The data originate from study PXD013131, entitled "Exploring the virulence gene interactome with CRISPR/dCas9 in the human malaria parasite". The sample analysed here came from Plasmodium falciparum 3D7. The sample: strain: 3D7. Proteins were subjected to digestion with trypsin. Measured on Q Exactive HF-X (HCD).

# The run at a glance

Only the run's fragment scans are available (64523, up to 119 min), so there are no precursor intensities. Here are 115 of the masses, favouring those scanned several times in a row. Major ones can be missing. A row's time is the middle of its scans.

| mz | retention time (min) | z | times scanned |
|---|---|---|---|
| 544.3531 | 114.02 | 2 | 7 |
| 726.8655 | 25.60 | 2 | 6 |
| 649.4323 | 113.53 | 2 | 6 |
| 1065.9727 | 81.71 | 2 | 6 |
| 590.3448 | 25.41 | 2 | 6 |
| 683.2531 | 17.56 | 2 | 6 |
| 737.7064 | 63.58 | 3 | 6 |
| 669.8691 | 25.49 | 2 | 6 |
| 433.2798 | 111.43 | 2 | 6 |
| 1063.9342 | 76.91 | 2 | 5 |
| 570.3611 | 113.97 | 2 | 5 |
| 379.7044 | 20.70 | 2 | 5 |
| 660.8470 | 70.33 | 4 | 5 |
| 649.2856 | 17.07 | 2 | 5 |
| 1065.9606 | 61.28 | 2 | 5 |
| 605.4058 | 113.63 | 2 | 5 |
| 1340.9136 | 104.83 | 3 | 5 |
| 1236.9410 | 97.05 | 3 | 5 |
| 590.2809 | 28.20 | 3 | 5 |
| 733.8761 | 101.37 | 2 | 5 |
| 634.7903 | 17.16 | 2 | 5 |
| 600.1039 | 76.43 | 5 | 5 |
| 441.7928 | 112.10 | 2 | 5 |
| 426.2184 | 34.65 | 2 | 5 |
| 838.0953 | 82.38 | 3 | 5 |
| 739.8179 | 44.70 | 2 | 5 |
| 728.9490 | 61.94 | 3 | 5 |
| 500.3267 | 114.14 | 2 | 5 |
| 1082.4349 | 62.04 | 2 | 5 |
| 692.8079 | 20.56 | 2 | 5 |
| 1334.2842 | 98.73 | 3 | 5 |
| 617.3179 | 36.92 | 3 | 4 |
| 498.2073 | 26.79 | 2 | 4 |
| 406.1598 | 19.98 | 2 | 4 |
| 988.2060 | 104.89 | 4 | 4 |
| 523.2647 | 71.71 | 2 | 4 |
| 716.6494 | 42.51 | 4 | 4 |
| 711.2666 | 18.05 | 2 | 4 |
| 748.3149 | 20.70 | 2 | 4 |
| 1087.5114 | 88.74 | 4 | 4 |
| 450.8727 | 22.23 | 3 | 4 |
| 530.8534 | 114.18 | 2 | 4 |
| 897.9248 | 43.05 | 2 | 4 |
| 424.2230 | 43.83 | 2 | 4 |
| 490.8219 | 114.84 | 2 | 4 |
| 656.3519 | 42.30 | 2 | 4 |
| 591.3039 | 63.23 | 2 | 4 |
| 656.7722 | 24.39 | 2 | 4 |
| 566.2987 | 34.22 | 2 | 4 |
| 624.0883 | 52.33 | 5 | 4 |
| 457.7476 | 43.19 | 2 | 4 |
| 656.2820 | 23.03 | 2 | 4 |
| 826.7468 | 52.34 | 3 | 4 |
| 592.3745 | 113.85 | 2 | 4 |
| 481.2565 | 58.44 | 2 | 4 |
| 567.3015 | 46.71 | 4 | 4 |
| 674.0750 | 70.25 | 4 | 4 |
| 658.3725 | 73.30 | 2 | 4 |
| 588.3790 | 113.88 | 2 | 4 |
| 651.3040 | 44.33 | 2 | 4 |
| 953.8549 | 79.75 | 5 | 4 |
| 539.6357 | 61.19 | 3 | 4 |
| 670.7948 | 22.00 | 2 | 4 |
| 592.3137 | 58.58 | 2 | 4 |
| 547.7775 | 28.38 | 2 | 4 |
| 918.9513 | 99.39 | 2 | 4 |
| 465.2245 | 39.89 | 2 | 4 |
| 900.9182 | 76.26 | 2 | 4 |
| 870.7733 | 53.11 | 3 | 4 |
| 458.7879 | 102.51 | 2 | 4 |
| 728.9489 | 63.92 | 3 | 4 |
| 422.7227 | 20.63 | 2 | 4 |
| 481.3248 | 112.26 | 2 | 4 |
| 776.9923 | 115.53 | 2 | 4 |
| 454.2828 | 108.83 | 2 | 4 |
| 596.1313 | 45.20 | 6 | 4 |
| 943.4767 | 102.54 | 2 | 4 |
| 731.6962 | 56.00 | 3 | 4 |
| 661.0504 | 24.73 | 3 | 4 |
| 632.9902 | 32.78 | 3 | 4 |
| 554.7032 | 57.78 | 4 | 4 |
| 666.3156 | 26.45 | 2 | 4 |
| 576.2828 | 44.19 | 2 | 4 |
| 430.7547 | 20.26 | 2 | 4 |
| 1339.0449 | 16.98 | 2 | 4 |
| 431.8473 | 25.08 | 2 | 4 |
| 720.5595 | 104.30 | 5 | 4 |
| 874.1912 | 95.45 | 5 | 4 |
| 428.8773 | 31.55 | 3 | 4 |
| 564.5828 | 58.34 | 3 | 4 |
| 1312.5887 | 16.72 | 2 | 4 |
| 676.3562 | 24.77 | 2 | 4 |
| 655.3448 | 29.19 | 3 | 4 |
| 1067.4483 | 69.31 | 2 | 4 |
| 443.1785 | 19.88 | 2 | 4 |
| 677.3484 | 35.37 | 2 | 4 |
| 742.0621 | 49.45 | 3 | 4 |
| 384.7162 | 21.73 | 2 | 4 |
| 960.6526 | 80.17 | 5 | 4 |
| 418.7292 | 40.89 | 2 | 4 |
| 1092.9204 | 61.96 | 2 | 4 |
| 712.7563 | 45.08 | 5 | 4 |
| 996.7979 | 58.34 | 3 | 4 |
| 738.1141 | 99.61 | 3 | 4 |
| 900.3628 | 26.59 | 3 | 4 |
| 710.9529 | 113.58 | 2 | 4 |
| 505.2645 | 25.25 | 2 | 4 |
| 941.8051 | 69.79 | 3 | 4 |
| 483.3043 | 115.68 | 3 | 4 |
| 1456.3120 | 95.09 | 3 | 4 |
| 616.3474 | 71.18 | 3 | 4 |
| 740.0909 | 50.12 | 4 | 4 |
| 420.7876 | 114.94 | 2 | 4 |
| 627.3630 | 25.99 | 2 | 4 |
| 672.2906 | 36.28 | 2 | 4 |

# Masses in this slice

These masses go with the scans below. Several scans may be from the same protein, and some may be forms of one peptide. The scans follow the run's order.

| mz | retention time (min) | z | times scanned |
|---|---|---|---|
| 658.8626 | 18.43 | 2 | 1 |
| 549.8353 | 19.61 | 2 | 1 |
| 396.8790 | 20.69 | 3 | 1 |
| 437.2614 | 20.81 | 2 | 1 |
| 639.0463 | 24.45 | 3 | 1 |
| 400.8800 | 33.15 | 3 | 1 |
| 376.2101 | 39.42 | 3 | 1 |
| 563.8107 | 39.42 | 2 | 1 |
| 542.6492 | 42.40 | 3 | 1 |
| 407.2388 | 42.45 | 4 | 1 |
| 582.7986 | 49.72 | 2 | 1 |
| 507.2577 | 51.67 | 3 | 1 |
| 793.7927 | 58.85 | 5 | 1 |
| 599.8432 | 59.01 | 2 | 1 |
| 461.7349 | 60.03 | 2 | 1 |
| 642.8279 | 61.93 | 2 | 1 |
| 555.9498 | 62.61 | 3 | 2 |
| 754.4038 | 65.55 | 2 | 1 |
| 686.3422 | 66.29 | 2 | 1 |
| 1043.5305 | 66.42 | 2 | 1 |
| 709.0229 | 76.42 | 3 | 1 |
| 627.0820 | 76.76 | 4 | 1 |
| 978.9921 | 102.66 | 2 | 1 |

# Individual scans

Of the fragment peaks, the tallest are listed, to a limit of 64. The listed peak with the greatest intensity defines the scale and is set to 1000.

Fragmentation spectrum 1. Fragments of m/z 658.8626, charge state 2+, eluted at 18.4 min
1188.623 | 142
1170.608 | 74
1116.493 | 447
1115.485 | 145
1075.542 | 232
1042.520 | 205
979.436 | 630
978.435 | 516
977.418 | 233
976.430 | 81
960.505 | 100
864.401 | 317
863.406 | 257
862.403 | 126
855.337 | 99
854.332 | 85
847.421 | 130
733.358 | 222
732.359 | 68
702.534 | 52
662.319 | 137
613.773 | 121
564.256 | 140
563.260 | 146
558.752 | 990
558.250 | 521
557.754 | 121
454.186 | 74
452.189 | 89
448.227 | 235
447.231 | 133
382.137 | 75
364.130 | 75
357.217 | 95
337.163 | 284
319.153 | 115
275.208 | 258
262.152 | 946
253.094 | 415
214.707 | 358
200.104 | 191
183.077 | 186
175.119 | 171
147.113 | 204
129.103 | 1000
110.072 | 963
Peak identities:
  147.11 y1
  275.21 y2
  847.42 y7
  960.51 y8
  1075.54 y9
  1188.62 y10
  357.22 b3
  1042.52 b9
  1170.61 b10
  129.10 y1-H2O
Proposed peptide: KLDINNTQDKK [90%]
From: Elongation factor 1-gamma, putative (PF3D7_1338300, A0A5K1K967)

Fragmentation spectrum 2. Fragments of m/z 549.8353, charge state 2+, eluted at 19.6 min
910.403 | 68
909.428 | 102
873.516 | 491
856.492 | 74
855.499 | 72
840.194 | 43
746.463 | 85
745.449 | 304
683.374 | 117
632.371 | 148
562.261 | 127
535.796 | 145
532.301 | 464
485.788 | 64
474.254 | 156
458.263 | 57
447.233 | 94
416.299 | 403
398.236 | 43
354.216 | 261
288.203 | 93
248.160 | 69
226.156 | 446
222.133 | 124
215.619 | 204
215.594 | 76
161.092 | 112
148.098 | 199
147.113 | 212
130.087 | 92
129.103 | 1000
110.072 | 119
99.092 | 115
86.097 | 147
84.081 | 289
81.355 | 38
Peak identities:
  147.11 y1
  416.30 y3
  632.37 y5
  873.52 y7
  226.16 b2
  354.22 b3
  683.37 b6
  129.10 y1-H2O
  130.09 y1-NH3
  855.50 y7-H2O
  856.49 y7-NH3
  84.08 K-NH3 immonium
  86.10 L/I immonium
Proposed peptide: PKQITDIRK [99%]
From: 60S ribosomal protein L38 (PF3D7_1130100, Q8II62)

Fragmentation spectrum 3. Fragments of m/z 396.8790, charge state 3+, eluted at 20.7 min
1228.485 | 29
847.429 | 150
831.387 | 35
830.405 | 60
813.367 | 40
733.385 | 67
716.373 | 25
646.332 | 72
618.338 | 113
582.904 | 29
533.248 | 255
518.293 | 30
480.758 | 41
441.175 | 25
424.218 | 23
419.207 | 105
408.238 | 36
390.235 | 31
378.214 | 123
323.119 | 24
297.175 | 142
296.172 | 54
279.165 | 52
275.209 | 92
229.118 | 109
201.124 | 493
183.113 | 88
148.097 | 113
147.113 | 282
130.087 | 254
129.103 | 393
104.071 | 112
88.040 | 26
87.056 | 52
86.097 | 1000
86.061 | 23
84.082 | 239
Relative to scan 1, this peptide measures about 128.10 Da lighter. Shared peaks include scan 1's y1, y2 and y7. Moved by the same mass: scan 1's b3 to 229.12 (b2 here).
Peak identities:
  147.11 y1
  275.21 y2
  390.24 y3
  518.29 y4
  733.39 y6
  847.43 y7
  424.22 y7++
  480.76 y8++
  229.12 b2
  129.10 y1-H2O
  130.09 y1-NH3
  830.41 y7-NH3
  201.12 a2
  84.08 K-NH3 immonium
  86.10 L/I immonium
  87.06 N immonium
  88.04 D immonium
Proposed peptide: LDINNTQDKK [99%]
From: Elongation factor 1-gamma, putative (PF3D7_1338300, A0A5K1K967)

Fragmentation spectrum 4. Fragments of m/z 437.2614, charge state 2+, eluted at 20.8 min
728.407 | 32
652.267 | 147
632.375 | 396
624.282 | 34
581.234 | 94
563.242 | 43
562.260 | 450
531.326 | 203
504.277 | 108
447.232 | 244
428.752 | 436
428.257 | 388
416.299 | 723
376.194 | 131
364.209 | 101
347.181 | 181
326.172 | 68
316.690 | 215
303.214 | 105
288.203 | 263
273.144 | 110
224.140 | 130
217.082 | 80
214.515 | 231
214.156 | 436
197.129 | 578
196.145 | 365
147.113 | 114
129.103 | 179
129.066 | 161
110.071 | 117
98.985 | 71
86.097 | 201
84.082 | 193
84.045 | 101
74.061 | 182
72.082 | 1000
Compared with scan 2, this peptide measures about 225.15 Da lighter. Recurring here: scan 2's y1, y3 and y5.
Peak identities:
  147.11 y1
  303.21 y2
  416.30 y3
  531.33 y4
  632.38 y5
  316.69 y5++
  364.21 b6++
  129.10 y1-H2O
  224.14 b2-H2O
  326.17 b3-NH3
  214.16 a2
  428.26 precursor-H2O++
  428.75 precursor-NH3++
  217.08 internal TD
  74.06 T immonium
  84.05 Q-NH3 immonium
  84.08 K-NH3 immonium
  86.10 L/I immonium
Proposed peptide: QITDIRK [99%]
From: 60S ribosomal protein L38 (PF3D7_1130100, Q8II62)

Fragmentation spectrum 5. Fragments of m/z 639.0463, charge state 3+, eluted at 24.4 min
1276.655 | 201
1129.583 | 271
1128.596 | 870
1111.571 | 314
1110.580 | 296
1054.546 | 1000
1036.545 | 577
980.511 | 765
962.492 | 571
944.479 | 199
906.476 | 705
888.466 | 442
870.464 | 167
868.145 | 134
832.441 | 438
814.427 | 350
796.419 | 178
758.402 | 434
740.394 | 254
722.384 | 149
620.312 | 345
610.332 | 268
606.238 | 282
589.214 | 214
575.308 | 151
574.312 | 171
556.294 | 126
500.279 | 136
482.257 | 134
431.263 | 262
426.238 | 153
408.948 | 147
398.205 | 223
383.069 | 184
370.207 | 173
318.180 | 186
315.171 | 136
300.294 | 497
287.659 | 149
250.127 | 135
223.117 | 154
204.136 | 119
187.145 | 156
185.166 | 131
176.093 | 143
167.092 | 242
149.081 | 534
Peak identities: nothing assigned
Proposed peptide: unknown

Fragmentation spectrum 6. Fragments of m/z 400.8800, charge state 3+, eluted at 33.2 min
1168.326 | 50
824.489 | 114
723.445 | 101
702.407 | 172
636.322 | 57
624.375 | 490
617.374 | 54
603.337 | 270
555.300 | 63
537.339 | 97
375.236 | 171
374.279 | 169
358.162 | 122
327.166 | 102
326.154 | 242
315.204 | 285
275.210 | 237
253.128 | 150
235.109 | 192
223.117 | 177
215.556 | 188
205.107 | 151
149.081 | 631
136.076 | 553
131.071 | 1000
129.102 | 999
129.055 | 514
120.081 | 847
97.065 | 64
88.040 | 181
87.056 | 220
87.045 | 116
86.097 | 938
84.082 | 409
Peak identities:
  275.21 y2
  374.28 y3
  537.34 y4
  624.38 y5
  723.45 y6
  824.49 y7
  129.10 y1-H2O
  87.06 a1
  84.08 K-NH3 immonium
  88.04 D immonium
  120.08 F immonium
  136.08 Y immonium
Proposed peptide: NDFTVSYVKK [99%]
From: Peroxiredoxin (PF3D7_1027300, Q8IJD0)

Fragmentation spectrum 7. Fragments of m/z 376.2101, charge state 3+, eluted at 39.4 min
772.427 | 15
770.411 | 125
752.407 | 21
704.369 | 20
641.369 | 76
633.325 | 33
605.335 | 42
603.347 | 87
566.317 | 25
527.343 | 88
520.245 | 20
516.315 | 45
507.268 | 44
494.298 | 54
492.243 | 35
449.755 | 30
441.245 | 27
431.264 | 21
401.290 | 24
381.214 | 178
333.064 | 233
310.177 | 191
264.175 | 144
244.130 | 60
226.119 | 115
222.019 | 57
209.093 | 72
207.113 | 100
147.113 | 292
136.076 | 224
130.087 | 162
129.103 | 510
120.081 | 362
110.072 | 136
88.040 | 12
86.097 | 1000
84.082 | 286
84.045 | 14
Peak identities:
  147.11 y1
  310.18 y2
  381.21 y3
  494.30 y4
  641.37 y5
  770.41 y6
  449.76 y7++
  507.27 y8++
  633.33 b5
  129.10 y1-H2O
  130.09 y1-NH3
  441.25 y7-NH3++
  244.13 internal DK
  520.25 internal DKEF
  84.05 E-H2O immonium
  84.08 K-NH3 immonium
  86.10 L/I immonium
  88.04 D immonium
  120.08 F immonium
  136.08 Y immonium
Proposed peptide: IDKEFLAYK [99%]
From: 60S ribosomal protein L13 (PF3D7_0814000, Q8IAX6)

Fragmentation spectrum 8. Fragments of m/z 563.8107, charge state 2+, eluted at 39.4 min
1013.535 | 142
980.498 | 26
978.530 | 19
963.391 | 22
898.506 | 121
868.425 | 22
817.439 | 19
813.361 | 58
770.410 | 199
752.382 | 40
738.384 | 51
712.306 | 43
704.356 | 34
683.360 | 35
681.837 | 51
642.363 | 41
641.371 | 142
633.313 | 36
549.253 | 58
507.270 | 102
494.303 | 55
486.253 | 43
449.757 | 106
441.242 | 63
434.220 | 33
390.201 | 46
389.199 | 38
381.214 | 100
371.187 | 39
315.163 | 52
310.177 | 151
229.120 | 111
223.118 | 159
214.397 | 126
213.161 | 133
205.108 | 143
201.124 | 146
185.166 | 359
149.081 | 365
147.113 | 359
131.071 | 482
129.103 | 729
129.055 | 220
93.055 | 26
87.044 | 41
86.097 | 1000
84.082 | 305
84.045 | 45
Same neutral mass as scan 7, in a different charge state and at about the same time. Shared peaks include scan 7's y1, y2, y3, y4, y5, y6, y7++ and y8++.
Peak identities:
  147.11 y1
  310.18 y2
  381.21 y3
  494.30 y4
  641.37 y5
  770.41 y6
  898.51 y7
  449.76 y7++
  1013.54 y8
  507.27 y8++
  229.12 b2
  486.25 b4
  817.44 b7
  980.50 b8
  129.10 y1-H2O
  441.24 y7-NH3++
  201.12 a2
  390.20 internal EFL
  84.05 E-H2O immonium
  84.08 K-NH3 immonium
  86.10 L/I immonium
Proposed peptide: IDKEFLAYK [99%]
From: 60S ribosomal protein L13 (PF3D7_0814000, Q8IAX6)

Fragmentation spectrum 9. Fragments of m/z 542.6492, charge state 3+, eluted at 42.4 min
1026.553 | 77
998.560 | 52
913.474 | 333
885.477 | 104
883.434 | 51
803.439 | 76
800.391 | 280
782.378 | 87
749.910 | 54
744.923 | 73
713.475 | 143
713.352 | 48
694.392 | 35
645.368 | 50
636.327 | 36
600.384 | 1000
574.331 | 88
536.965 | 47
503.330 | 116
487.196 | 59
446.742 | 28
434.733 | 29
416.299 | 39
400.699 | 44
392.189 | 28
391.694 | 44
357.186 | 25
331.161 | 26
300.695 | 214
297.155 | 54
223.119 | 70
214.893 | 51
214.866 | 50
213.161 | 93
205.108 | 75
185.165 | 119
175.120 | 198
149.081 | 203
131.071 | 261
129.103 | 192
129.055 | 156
Peak identities:
  175.12 y1
  416.30 y3
  503.33 y4
  600.38 y5
  300.70 y5++
  357.19 b3
  713.35 b6
  800.39 b7
  400.70 b7++
  913.47 b8
  1026.55 b9
  782.38 b7-H2O
  391.69 b7-H2O++
  392.19 b7-NH3++
  885.48 a8
  998.56 a9
Proposed peptide: AERIENSLLPSLKR [99%]
From: 60S ribosomal protein L38 (PF3D7_1130100, Q8II62)

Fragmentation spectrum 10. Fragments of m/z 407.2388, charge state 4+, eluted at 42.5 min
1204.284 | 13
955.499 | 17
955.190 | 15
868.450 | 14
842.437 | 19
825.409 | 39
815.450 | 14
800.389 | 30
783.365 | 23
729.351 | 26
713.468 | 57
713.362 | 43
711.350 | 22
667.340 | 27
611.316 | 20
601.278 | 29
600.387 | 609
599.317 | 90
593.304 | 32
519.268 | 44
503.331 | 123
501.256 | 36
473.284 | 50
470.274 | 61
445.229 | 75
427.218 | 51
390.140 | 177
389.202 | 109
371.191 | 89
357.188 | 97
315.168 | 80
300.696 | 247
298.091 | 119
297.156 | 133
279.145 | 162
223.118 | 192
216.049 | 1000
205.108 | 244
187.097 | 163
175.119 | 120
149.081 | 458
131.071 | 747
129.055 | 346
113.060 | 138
Same neutral mass as scan 9, at another charge and at about the same time. Shared peaks include scan 9's b3, b6, b7, y1, y4, y5 and y5++.
Peak identities:
  175.12 y1
  503.33 y4
  600.39 y5
  300.70 y5++
  713.47 y6
  357.19 b3
  470.27 b4
  599.32 b5
  713.36 b6
  800.39 b7
  783.37 b7-NH3
  297.16 internal NSL-H2O
  315.17 internal NSL
Proposed peptide: AERIENSLLPSLKR [99%]
From: 60S ribosomal protein L38 (PF3D7_1130100, Q8II62)

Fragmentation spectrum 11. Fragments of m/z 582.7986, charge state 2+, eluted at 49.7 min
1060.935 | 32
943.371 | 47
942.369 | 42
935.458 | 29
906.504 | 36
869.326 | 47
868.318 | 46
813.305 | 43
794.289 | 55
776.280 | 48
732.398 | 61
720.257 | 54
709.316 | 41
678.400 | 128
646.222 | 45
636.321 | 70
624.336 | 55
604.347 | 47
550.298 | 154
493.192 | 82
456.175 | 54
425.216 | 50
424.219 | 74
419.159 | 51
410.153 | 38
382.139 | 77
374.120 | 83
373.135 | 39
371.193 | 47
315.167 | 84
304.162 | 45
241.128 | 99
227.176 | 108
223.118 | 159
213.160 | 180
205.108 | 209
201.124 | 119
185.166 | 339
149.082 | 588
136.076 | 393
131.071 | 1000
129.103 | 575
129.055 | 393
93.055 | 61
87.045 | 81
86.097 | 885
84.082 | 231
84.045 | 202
Peak identities:
  304.16 y2
  550.30 y4
  678.40 y5
  906.50 y7
  374.12 b3
  84.05 E-H2O immonium
  84.08 K-NH3 immonium
  86.10 L/I immonium
Proposed peptide: (ac)-SEDIKFVER [70%]
From: Zinc finger protein, putative (PF3D7_0409800, Q9U0I8), if the peptide is right

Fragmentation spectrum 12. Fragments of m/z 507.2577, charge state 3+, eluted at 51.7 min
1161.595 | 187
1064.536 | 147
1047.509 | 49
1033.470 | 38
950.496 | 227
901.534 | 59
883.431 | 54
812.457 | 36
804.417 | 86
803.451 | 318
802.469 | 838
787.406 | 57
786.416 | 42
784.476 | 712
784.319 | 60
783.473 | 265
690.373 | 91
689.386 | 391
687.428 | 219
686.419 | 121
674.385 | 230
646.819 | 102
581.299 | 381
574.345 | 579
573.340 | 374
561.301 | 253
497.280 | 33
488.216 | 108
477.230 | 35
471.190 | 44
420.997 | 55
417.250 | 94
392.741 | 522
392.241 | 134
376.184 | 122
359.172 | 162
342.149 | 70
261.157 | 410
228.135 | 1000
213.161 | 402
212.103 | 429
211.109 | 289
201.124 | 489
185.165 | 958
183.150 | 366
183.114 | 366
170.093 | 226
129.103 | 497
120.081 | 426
Peak identities:
  261.16 y2
  376.18 y3
  561.30 y5
  674.39 y6
  950.50 y8
  1064.54 y9
  1161.60 y10
  581.30 y10++
  646.82 y11++
  228.14 b2
  359.17 b3
  129.10 y1-H2O
  1047.51 y9-NH3
  211.11 b2-NH3
  342.15 b3-NH3
  488.22 internal PNFE
  120.08 F immonium
Proposed peptide: LNMPNFELGKDNK [99%]
From: Elongation factor 1-gamma, putative (PF3D7_1338300, A0A5K1K967)

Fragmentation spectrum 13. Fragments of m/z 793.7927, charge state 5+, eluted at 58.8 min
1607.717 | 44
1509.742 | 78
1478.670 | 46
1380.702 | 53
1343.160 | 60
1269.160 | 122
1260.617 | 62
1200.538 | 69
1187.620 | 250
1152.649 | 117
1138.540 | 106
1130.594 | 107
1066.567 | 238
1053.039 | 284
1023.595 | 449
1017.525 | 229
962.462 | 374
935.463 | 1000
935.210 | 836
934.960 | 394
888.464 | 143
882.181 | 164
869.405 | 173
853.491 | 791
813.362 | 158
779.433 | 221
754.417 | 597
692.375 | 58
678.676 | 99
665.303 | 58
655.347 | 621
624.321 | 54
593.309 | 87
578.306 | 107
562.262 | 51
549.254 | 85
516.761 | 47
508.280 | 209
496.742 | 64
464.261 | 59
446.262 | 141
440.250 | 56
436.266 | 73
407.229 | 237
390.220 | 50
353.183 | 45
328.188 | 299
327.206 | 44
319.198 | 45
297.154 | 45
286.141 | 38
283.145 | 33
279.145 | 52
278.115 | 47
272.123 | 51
Peak identities:
  407.23 y3
  508.28 y4
  655.35 y5
  754.42 y6
  853.49 y7
  1023.60 y9
  1152.65 y10
  1380.70 y12
  1509.74 y13
  1130.59 y19++
  1187.62 y20++
  1269.16 y21++
  328.19 b3
  692.38 b6
  496.74 b9++
  1260.62 y21-NH3++
  278.12 internal YN
  327.21 internal VLN
  464.26 internal VLNH
Proposed peptide: VEVLNHNGETTSFYNEVEKHKENNEGIVVFTYPK [90%]
From: Peroxiredoxin (PF3D7_1027300, Q8IJD0)

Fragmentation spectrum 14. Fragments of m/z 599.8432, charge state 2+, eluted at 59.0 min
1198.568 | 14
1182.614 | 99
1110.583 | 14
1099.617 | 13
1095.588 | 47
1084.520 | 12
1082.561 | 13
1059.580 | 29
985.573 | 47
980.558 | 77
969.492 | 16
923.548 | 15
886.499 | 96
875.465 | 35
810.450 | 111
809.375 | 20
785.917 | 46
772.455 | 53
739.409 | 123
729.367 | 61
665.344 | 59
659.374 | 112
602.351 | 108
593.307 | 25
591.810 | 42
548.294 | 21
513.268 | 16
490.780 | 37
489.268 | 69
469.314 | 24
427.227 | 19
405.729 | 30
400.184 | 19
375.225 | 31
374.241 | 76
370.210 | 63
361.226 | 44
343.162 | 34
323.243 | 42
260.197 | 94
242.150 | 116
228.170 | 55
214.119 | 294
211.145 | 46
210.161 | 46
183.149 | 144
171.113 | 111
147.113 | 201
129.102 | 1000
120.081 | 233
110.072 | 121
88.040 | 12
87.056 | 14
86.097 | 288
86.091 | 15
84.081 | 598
Peak identities:
  147.11 y1
  260.20 y2
  375.23 y3
  602.35 y5
  659.37 y6
  772.46 y7
  886.50 y8
  985.57 y9
  1099.62 y10
  214.12 b2
  427.23 b4
  129.10 y1-H2O
  343.16 internal NID
  400.18 internal GNID
  84.08 K-NH3 immonium
  86.10 L/I immonium
  87.06 N immonium
  88.04 D immonium
Proposed peptide: VNVNIGNIDLK [98%]
From: SNF2 helicase, putative (PF3D7_0624600, C6KT82)

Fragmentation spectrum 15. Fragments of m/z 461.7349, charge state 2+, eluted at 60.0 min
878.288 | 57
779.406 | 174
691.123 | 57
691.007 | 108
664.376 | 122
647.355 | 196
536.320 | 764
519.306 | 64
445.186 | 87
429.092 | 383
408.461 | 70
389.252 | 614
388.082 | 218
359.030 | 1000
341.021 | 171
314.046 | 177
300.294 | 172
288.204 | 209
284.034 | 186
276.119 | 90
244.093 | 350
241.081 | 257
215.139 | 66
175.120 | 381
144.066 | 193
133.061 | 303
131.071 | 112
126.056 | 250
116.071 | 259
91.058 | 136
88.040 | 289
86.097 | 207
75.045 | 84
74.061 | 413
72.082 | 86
Peak identities:
  175.12 y1
  288.20 y2
  389.25 y3
  536.32 y4
  664.38 y5
  779.41 y6
  144.07 b1
  647.36 y5-NH3
  241.08 b2-H2O
  116.07 a1
  215.14 internal TI
  244.09 internal DQ
  74.06 T immonium
  86.10 L/I immonium
  88.04 D immonium
Proposed peptide: (ac)-TDQFTIR [99%]
From: 40S ribosomal protein S24 (PF3D7_0519400, Q8I3R6)

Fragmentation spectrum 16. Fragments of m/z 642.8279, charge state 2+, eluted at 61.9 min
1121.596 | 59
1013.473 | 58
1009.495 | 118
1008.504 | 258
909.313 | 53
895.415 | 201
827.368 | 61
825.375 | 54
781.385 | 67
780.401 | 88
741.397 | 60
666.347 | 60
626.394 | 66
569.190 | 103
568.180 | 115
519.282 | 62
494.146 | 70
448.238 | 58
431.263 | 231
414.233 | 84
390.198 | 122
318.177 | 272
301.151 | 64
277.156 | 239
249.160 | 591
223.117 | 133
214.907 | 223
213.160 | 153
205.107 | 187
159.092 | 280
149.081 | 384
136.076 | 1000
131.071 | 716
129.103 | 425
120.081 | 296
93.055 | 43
Peak identities:
  390.20 y3
  666.35 y5
  780.40 y6
  895.42 y7
  1008.50 y8
  1121.60 y9
  277.16 b2
  1009.50 b8
  129.10 y1-H2O
  249.16 a2
  136.08 Y immonium
Proposed peptide: YLIDNYLNEK [99%]
From: Selenide water dikinase, putative (PF3D7_0910400, Q8I348)

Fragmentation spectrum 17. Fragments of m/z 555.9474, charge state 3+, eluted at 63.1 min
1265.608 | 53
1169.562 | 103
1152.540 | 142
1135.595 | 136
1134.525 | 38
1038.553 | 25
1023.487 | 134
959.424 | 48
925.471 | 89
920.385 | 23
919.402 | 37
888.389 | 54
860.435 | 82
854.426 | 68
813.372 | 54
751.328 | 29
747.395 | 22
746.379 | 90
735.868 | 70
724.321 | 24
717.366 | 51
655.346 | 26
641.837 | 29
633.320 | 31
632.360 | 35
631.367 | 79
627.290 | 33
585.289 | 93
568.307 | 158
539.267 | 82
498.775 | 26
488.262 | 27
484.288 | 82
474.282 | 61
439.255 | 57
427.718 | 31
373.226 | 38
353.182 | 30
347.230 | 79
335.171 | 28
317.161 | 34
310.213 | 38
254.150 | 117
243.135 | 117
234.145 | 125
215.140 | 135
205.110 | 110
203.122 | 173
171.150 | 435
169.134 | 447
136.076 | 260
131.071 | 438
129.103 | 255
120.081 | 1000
Peak identities:
  234.15 y2
  347.23 y3
  484.29 y4
  631.37 y5
  746.38 y6
  860.44 y7
  1023.49 y8
  1152.54 y9
  1265.61 y10
  633.32 y10++
  129.10 y1-H2O
  1134.53 y9-H2O
  254.15 internal GPV
  310.21 internal PVI
  439.26 internal PVIE
  120.08 F immonium
  136.08 Y immonium
Proposed peptide: FGPVIEYNDFHISK [99%]
From: Serpentine receptor, putative (PF3D7_1131100, Q8II53)

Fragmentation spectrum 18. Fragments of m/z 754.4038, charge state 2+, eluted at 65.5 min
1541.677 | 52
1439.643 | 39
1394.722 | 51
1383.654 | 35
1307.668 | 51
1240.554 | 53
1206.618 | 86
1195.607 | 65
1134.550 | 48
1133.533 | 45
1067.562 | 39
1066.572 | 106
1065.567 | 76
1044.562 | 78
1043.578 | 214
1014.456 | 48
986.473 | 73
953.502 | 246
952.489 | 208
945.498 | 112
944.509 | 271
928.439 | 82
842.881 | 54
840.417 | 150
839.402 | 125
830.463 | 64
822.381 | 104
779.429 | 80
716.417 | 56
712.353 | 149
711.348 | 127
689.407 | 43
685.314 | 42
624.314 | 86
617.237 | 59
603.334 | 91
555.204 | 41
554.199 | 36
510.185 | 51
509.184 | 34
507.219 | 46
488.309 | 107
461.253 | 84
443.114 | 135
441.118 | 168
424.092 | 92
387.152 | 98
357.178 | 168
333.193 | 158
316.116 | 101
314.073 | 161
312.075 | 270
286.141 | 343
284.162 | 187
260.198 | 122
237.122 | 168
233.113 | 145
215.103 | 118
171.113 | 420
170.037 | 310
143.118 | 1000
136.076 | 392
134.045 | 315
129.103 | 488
Peak identities:
  260.20 y2
  488.31 y4
  603.33 y5
  716.42 y6
  830.46 y7
  944.51 y8
  1043.58 y9
  1206.62 y10
  1307.67 y11
  1394.72 y12
  129.10 y1-H2O
  284.16 b3-H2O
  136.08 Y immonium
Proposed peptide: ISTYVNNIDIDIK [99%]
From: Nucleolar protein 56 (PF3D7_1118500, Q8III3)

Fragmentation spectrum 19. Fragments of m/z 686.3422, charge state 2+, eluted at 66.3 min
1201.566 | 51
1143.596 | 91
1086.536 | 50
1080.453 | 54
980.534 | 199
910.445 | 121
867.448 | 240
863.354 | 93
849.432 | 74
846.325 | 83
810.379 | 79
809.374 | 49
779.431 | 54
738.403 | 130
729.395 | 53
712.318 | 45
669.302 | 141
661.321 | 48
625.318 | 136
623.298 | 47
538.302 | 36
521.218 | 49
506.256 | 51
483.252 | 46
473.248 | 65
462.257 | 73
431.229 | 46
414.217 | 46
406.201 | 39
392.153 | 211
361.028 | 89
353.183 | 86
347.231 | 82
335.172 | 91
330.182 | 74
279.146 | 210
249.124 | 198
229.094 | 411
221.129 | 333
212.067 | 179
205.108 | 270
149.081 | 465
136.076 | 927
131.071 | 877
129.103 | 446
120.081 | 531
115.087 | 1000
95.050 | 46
Peak identities:
  347.23 y3
  462.26 y4
  625.32 y5
  738.40 y6
  867.45 y7
  980.53 y8
  1143.60 y9
  229.09 b2
  392.15 b3
  910.45 b7
  129.10 y1-H2O
  849.43 y7-H2O
  212.07 b2-NH3
  406.20 internal YLE
  136.08 Y immonium
Proposed peptide: NNYLEIYDLSK [99%]
From: Serpentine receptor, putative (PF3D7_1131100, Q8II53)

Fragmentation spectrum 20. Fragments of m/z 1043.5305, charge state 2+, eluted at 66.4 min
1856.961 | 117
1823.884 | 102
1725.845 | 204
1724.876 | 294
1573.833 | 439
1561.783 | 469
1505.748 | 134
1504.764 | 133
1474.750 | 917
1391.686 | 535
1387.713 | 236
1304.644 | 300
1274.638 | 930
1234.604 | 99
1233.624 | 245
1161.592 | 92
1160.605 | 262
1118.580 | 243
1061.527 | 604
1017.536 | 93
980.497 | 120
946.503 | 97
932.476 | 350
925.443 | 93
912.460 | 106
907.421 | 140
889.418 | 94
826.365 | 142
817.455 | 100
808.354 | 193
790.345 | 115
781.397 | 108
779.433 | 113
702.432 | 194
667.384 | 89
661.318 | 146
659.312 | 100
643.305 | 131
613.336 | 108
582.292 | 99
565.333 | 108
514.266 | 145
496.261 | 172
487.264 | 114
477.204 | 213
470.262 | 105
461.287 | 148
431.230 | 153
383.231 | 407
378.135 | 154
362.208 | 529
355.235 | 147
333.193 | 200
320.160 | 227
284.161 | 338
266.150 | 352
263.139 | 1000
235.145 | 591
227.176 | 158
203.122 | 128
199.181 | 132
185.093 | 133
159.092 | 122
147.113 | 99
Peak identities:
  147.11 y1
  333.19 y2
  461.29 y3
  702.43 y5
  817.46 y6
  946.50 y7
  1017.54 y8
  1118.58 y9
  1233.62 y10
  1304.64 y11
  1391.69 y12
  1504.76 y13
  1561.78 y14
  781.40 y14++
  1724.88 y15
  912.46 y16++
  263.14 b2
  362.21 b3
  582.29 b5
  235.15 a2
  320.16 internal VYG
  159.09 W immonium
Proposed peptide: YVVYGLSADTAEDQLKWK [99%]
From: Peroxiredoxin (PF3D7_1027300, Q8IJD0)

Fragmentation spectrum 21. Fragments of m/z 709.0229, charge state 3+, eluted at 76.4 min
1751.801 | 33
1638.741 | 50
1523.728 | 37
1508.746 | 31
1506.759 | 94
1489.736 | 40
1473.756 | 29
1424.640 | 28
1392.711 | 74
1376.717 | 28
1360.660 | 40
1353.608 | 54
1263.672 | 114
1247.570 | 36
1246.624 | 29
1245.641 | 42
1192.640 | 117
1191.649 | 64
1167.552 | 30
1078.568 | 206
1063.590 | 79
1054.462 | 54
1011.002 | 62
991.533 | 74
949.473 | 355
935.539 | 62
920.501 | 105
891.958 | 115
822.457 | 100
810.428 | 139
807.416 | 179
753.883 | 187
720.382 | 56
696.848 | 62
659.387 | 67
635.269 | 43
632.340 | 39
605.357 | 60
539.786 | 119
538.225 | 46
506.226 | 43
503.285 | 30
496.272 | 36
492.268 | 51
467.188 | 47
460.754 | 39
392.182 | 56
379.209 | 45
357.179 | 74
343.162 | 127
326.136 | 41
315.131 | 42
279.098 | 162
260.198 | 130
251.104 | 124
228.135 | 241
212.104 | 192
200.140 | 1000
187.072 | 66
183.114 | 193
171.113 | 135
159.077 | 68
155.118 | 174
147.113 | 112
Peak identities:
  147.11 y1
  260.20 y2
  503.29 y4
  659.39 y5
  822.46 y6
  935.54 y7
  1063.59 y8
  1192.64 y9
  1263.67 y10
  632.34 y10++
  1392.71 y11
  1506.76 y12
  753.88 y12++
  810.43 y13++
  891.96 y14++
  949.47 y15++
  228.14 b2
  343.16 b3
  506.23 b4
  1489.74 y12-NH3
  326.14 b3-NH3
  200.14 a2
  251.10 internal DY-CO
  279.10 internal DY
  315.13 internal NEA
  357.18 internal INE
  392.18 internal IDY
Proposed peptide: NIDYINEAEQIYRNELK [99%]
From: Nucleolar protein 56 (PF3D7_1118500, Q8III3)

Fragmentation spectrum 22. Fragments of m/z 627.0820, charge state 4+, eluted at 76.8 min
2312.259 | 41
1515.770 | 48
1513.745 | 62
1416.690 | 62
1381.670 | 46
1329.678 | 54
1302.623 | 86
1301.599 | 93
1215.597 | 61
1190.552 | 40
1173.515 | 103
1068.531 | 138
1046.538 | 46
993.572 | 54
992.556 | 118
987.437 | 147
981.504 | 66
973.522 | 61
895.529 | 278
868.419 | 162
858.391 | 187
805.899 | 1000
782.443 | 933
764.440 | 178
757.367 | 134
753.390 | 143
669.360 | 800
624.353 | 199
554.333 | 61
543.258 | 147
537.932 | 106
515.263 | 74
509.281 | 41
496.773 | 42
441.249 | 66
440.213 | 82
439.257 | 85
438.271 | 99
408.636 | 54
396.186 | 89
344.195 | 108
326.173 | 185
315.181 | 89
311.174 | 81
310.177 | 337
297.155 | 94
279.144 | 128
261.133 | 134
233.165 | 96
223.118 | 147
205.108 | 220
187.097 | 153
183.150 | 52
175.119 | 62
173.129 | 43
Peak identities:
  310.18 y2
  438.27 y3
  624.35 y4
  753.39 y5
  868.42 y6
  981.50 y7
  1068.53 y8
  1215.60 y9
  1416.69 y11
  1513.75 y12
  757.37 y12++
  805.90 y13++
  344.20 b3
  441.25 b4
  554.33 b5
  669.36 b6
  782.44 b7
  895.53 b8
  326.17 b6-H2O++
  764.44 b7-H2O
  439.26 b8-H2O++
  315.18 internal WK
  396.19 internal PPSN
  440.21 internal NPLD
  543.26 internal PPSNF
Proposed peptide: KTNPLDLLPPSNFSLDEWKYK [99%]
From: Elongation factor 1-gamma, putative (PF3D7_1338300, A0A5K1K967)

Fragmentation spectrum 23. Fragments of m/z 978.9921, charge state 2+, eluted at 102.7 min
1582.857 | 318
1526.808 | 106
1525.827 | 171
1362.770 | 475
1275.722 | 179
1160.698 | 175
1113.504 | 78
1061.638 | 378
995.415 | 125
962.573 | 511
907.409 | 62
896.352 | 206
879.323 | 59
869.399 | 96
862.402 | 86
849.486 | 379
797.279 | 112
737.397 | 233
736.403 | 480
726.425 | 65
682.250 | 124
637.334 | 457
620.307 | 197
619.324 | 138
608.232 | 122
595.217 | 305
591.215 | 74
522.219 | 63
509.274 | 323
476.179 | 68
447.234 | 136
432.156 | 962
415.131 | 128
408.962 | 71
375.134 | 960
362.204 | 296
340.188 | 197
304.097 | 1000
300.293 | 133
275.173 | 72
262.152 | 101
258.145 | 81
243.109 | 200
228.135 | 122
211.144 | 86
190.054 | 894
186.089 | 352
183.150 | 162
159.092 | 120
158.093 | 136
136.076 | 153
Peak identities:
  275.17 y2
  362.20 y3
  509.27 y4
  637.33 y5
  736.40 y6
  849.49 y7
  962.57 y8
  1061.64 y9
  1160.70 y10
  1275.72 y11
  1362.77 y12
  1525.83 y13
  1582.86 y14
  190.05 b1
  304.10 b2
  375.13 b3
  432.16 b4
  595.22 b5
  682.25 b6
  797.28 b7
  896.35 b8
  995.42 b9
  258.15 y2-NH3
  619.32 y5-H2O
  620.31 y5-NH3
  415.13 b4-NH3
  879.32 b8-NH3
  158.09 internal NA-CO
  186.09 internal NA
  228.14 internal VQ
  243.11 internal NAG
  136.08 Y immonium
Proposed peptide: (ac)-M(ox)NAGYSDVVLLVQFSQK [99%]
From: Enhancer of rudimentary homolog (PF3D7_1037700, Q8IJ30)

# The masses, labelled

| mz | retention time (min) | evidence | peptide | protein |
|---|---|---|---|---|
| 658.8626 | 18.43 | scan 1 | KLDINNTQDKK | Elongation factor 1-gamma, putative (A0A5K1K967) |
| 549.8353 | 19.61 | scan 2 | PKQITDIRK | 60S ribosomal protein L38 (Q8II62) |
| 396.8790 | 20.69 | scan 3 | LDINNTQDKK | Elongation factor 1-gamma, putative (A0A5K1K967) |
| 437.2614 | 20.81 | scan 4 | QITDIRK | 60S ribosomal protein L38 (Q8II62) |
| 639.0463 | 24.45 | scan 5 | unknown | - |
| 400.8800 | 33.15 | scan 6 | NDFTVSYVKK | Peroxiredoxin (Q8IJD0) |
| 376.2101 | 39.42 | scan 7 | IDKEFLAYK | 60S ribosomal protein L13 (Q8IAX6) |
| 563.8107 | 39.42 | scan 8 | IDKEFLAYK | 60S ribosomal protein L13 (Q8IAX6) |
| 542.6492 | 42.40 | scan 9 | AERIENSLLPSLKR | 60S ribosomal protein L38 (Q8II62) |
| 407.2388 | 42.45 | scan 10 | AERIENSLLPSLKR | 60S ribosomal protein L38 (Q8II62) |
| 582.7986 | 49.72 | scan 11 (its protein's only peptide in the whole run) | (ac)-SEDIKFVER (uncertain) | Zinc finger protein, putative (Q9U0I8), if the peptide is right (rests on one peptide) |
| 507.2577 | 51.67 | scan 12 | LNMPNFELGKDNK | Elongation factor 1-gamma, putative (A0A5K1K967) |
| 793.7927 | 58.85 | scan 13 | VEVLNHNGETTSFYNEVEKHKENNEGIVVFTYPK | Peroxiredoxin (Q8IJD0) |
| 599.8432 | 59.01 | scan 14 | VNVNIGNIDLK | SNF2 helicase, putative (C6KT82) |
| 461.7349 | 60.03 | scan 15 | (ac)-TDQFTIR | 40S ribosomal protein S24 (Q8I3R6) |
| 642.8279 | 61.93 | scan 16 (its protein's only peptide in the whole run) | YLIDNYLNEK | Selenide water dikinase, putative (Q8I348) (rests on one peptide) |
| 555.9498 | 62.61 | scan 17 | FGPVIEYNDFHISK | Serpentine receptor, putative (Q8II53) |
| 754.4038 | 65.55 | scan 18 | ISTYVNNIDIDIK | Nucleolar protein 56 (Q8III3) |
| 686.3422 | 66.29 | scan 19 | NNYLEIYDLSK | Serpentine receptor, putative (Q8II53) |
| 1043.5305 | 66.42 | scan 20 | YVVYGLSADTAEDQLKWK | Peroxiredoxin (Q8IJD0) |
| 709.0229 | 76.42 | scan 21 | NIDYINEAEQIYRNELK | Nucleolar protein 56 (Q8III3) |
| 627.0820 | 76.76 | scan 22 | KTNPLDLLPPSNFSLDEWKYK | Elongation factor 1-gamma, putative (A0A5K1K967) |
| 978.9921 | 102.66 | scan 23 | (ac)-M(ox)NAGYSDVVLLVQFSQK | Enhancer of rudimentary homolog (Q8IJ30) |

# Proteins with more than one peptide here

- Scans 1, 3, 12 and 22: 4 peptides of Elongation factor 1-gamma, putative (PF3D7_1338300, A0A5K1K967). These scans cover residues 28-40, 251-271 and 377-387 of its 411 residues.
- Scans 2, 4, 9 and 10: 3 peptides of 60S ribosomal protein L38 (PF3D7_1130100, Q8II62). These scans cover residues 2-10 and 60-73 of its 87 residues.
- Scans 6, 13 and 20: 3 peptides of Peroxiredoxin (PF3D7_1027300, Q8IJD0). These scans cover residues 17-50, 75-92 and 131-140 of its 393 residues.
- Scans 17 and 19: 2 peptides of Serpentine receptor, putative (PF3D7_1131100, Q8II53). These scans cover residues 331-344 and 424-434 of its 773 residues.
- Scans 18 and 21: 2 peptides of Nucleolar protein 56 (PF3D7_1118500, Q8III3). These scans cover residues 131-143 and 419-435 of its 594 residues.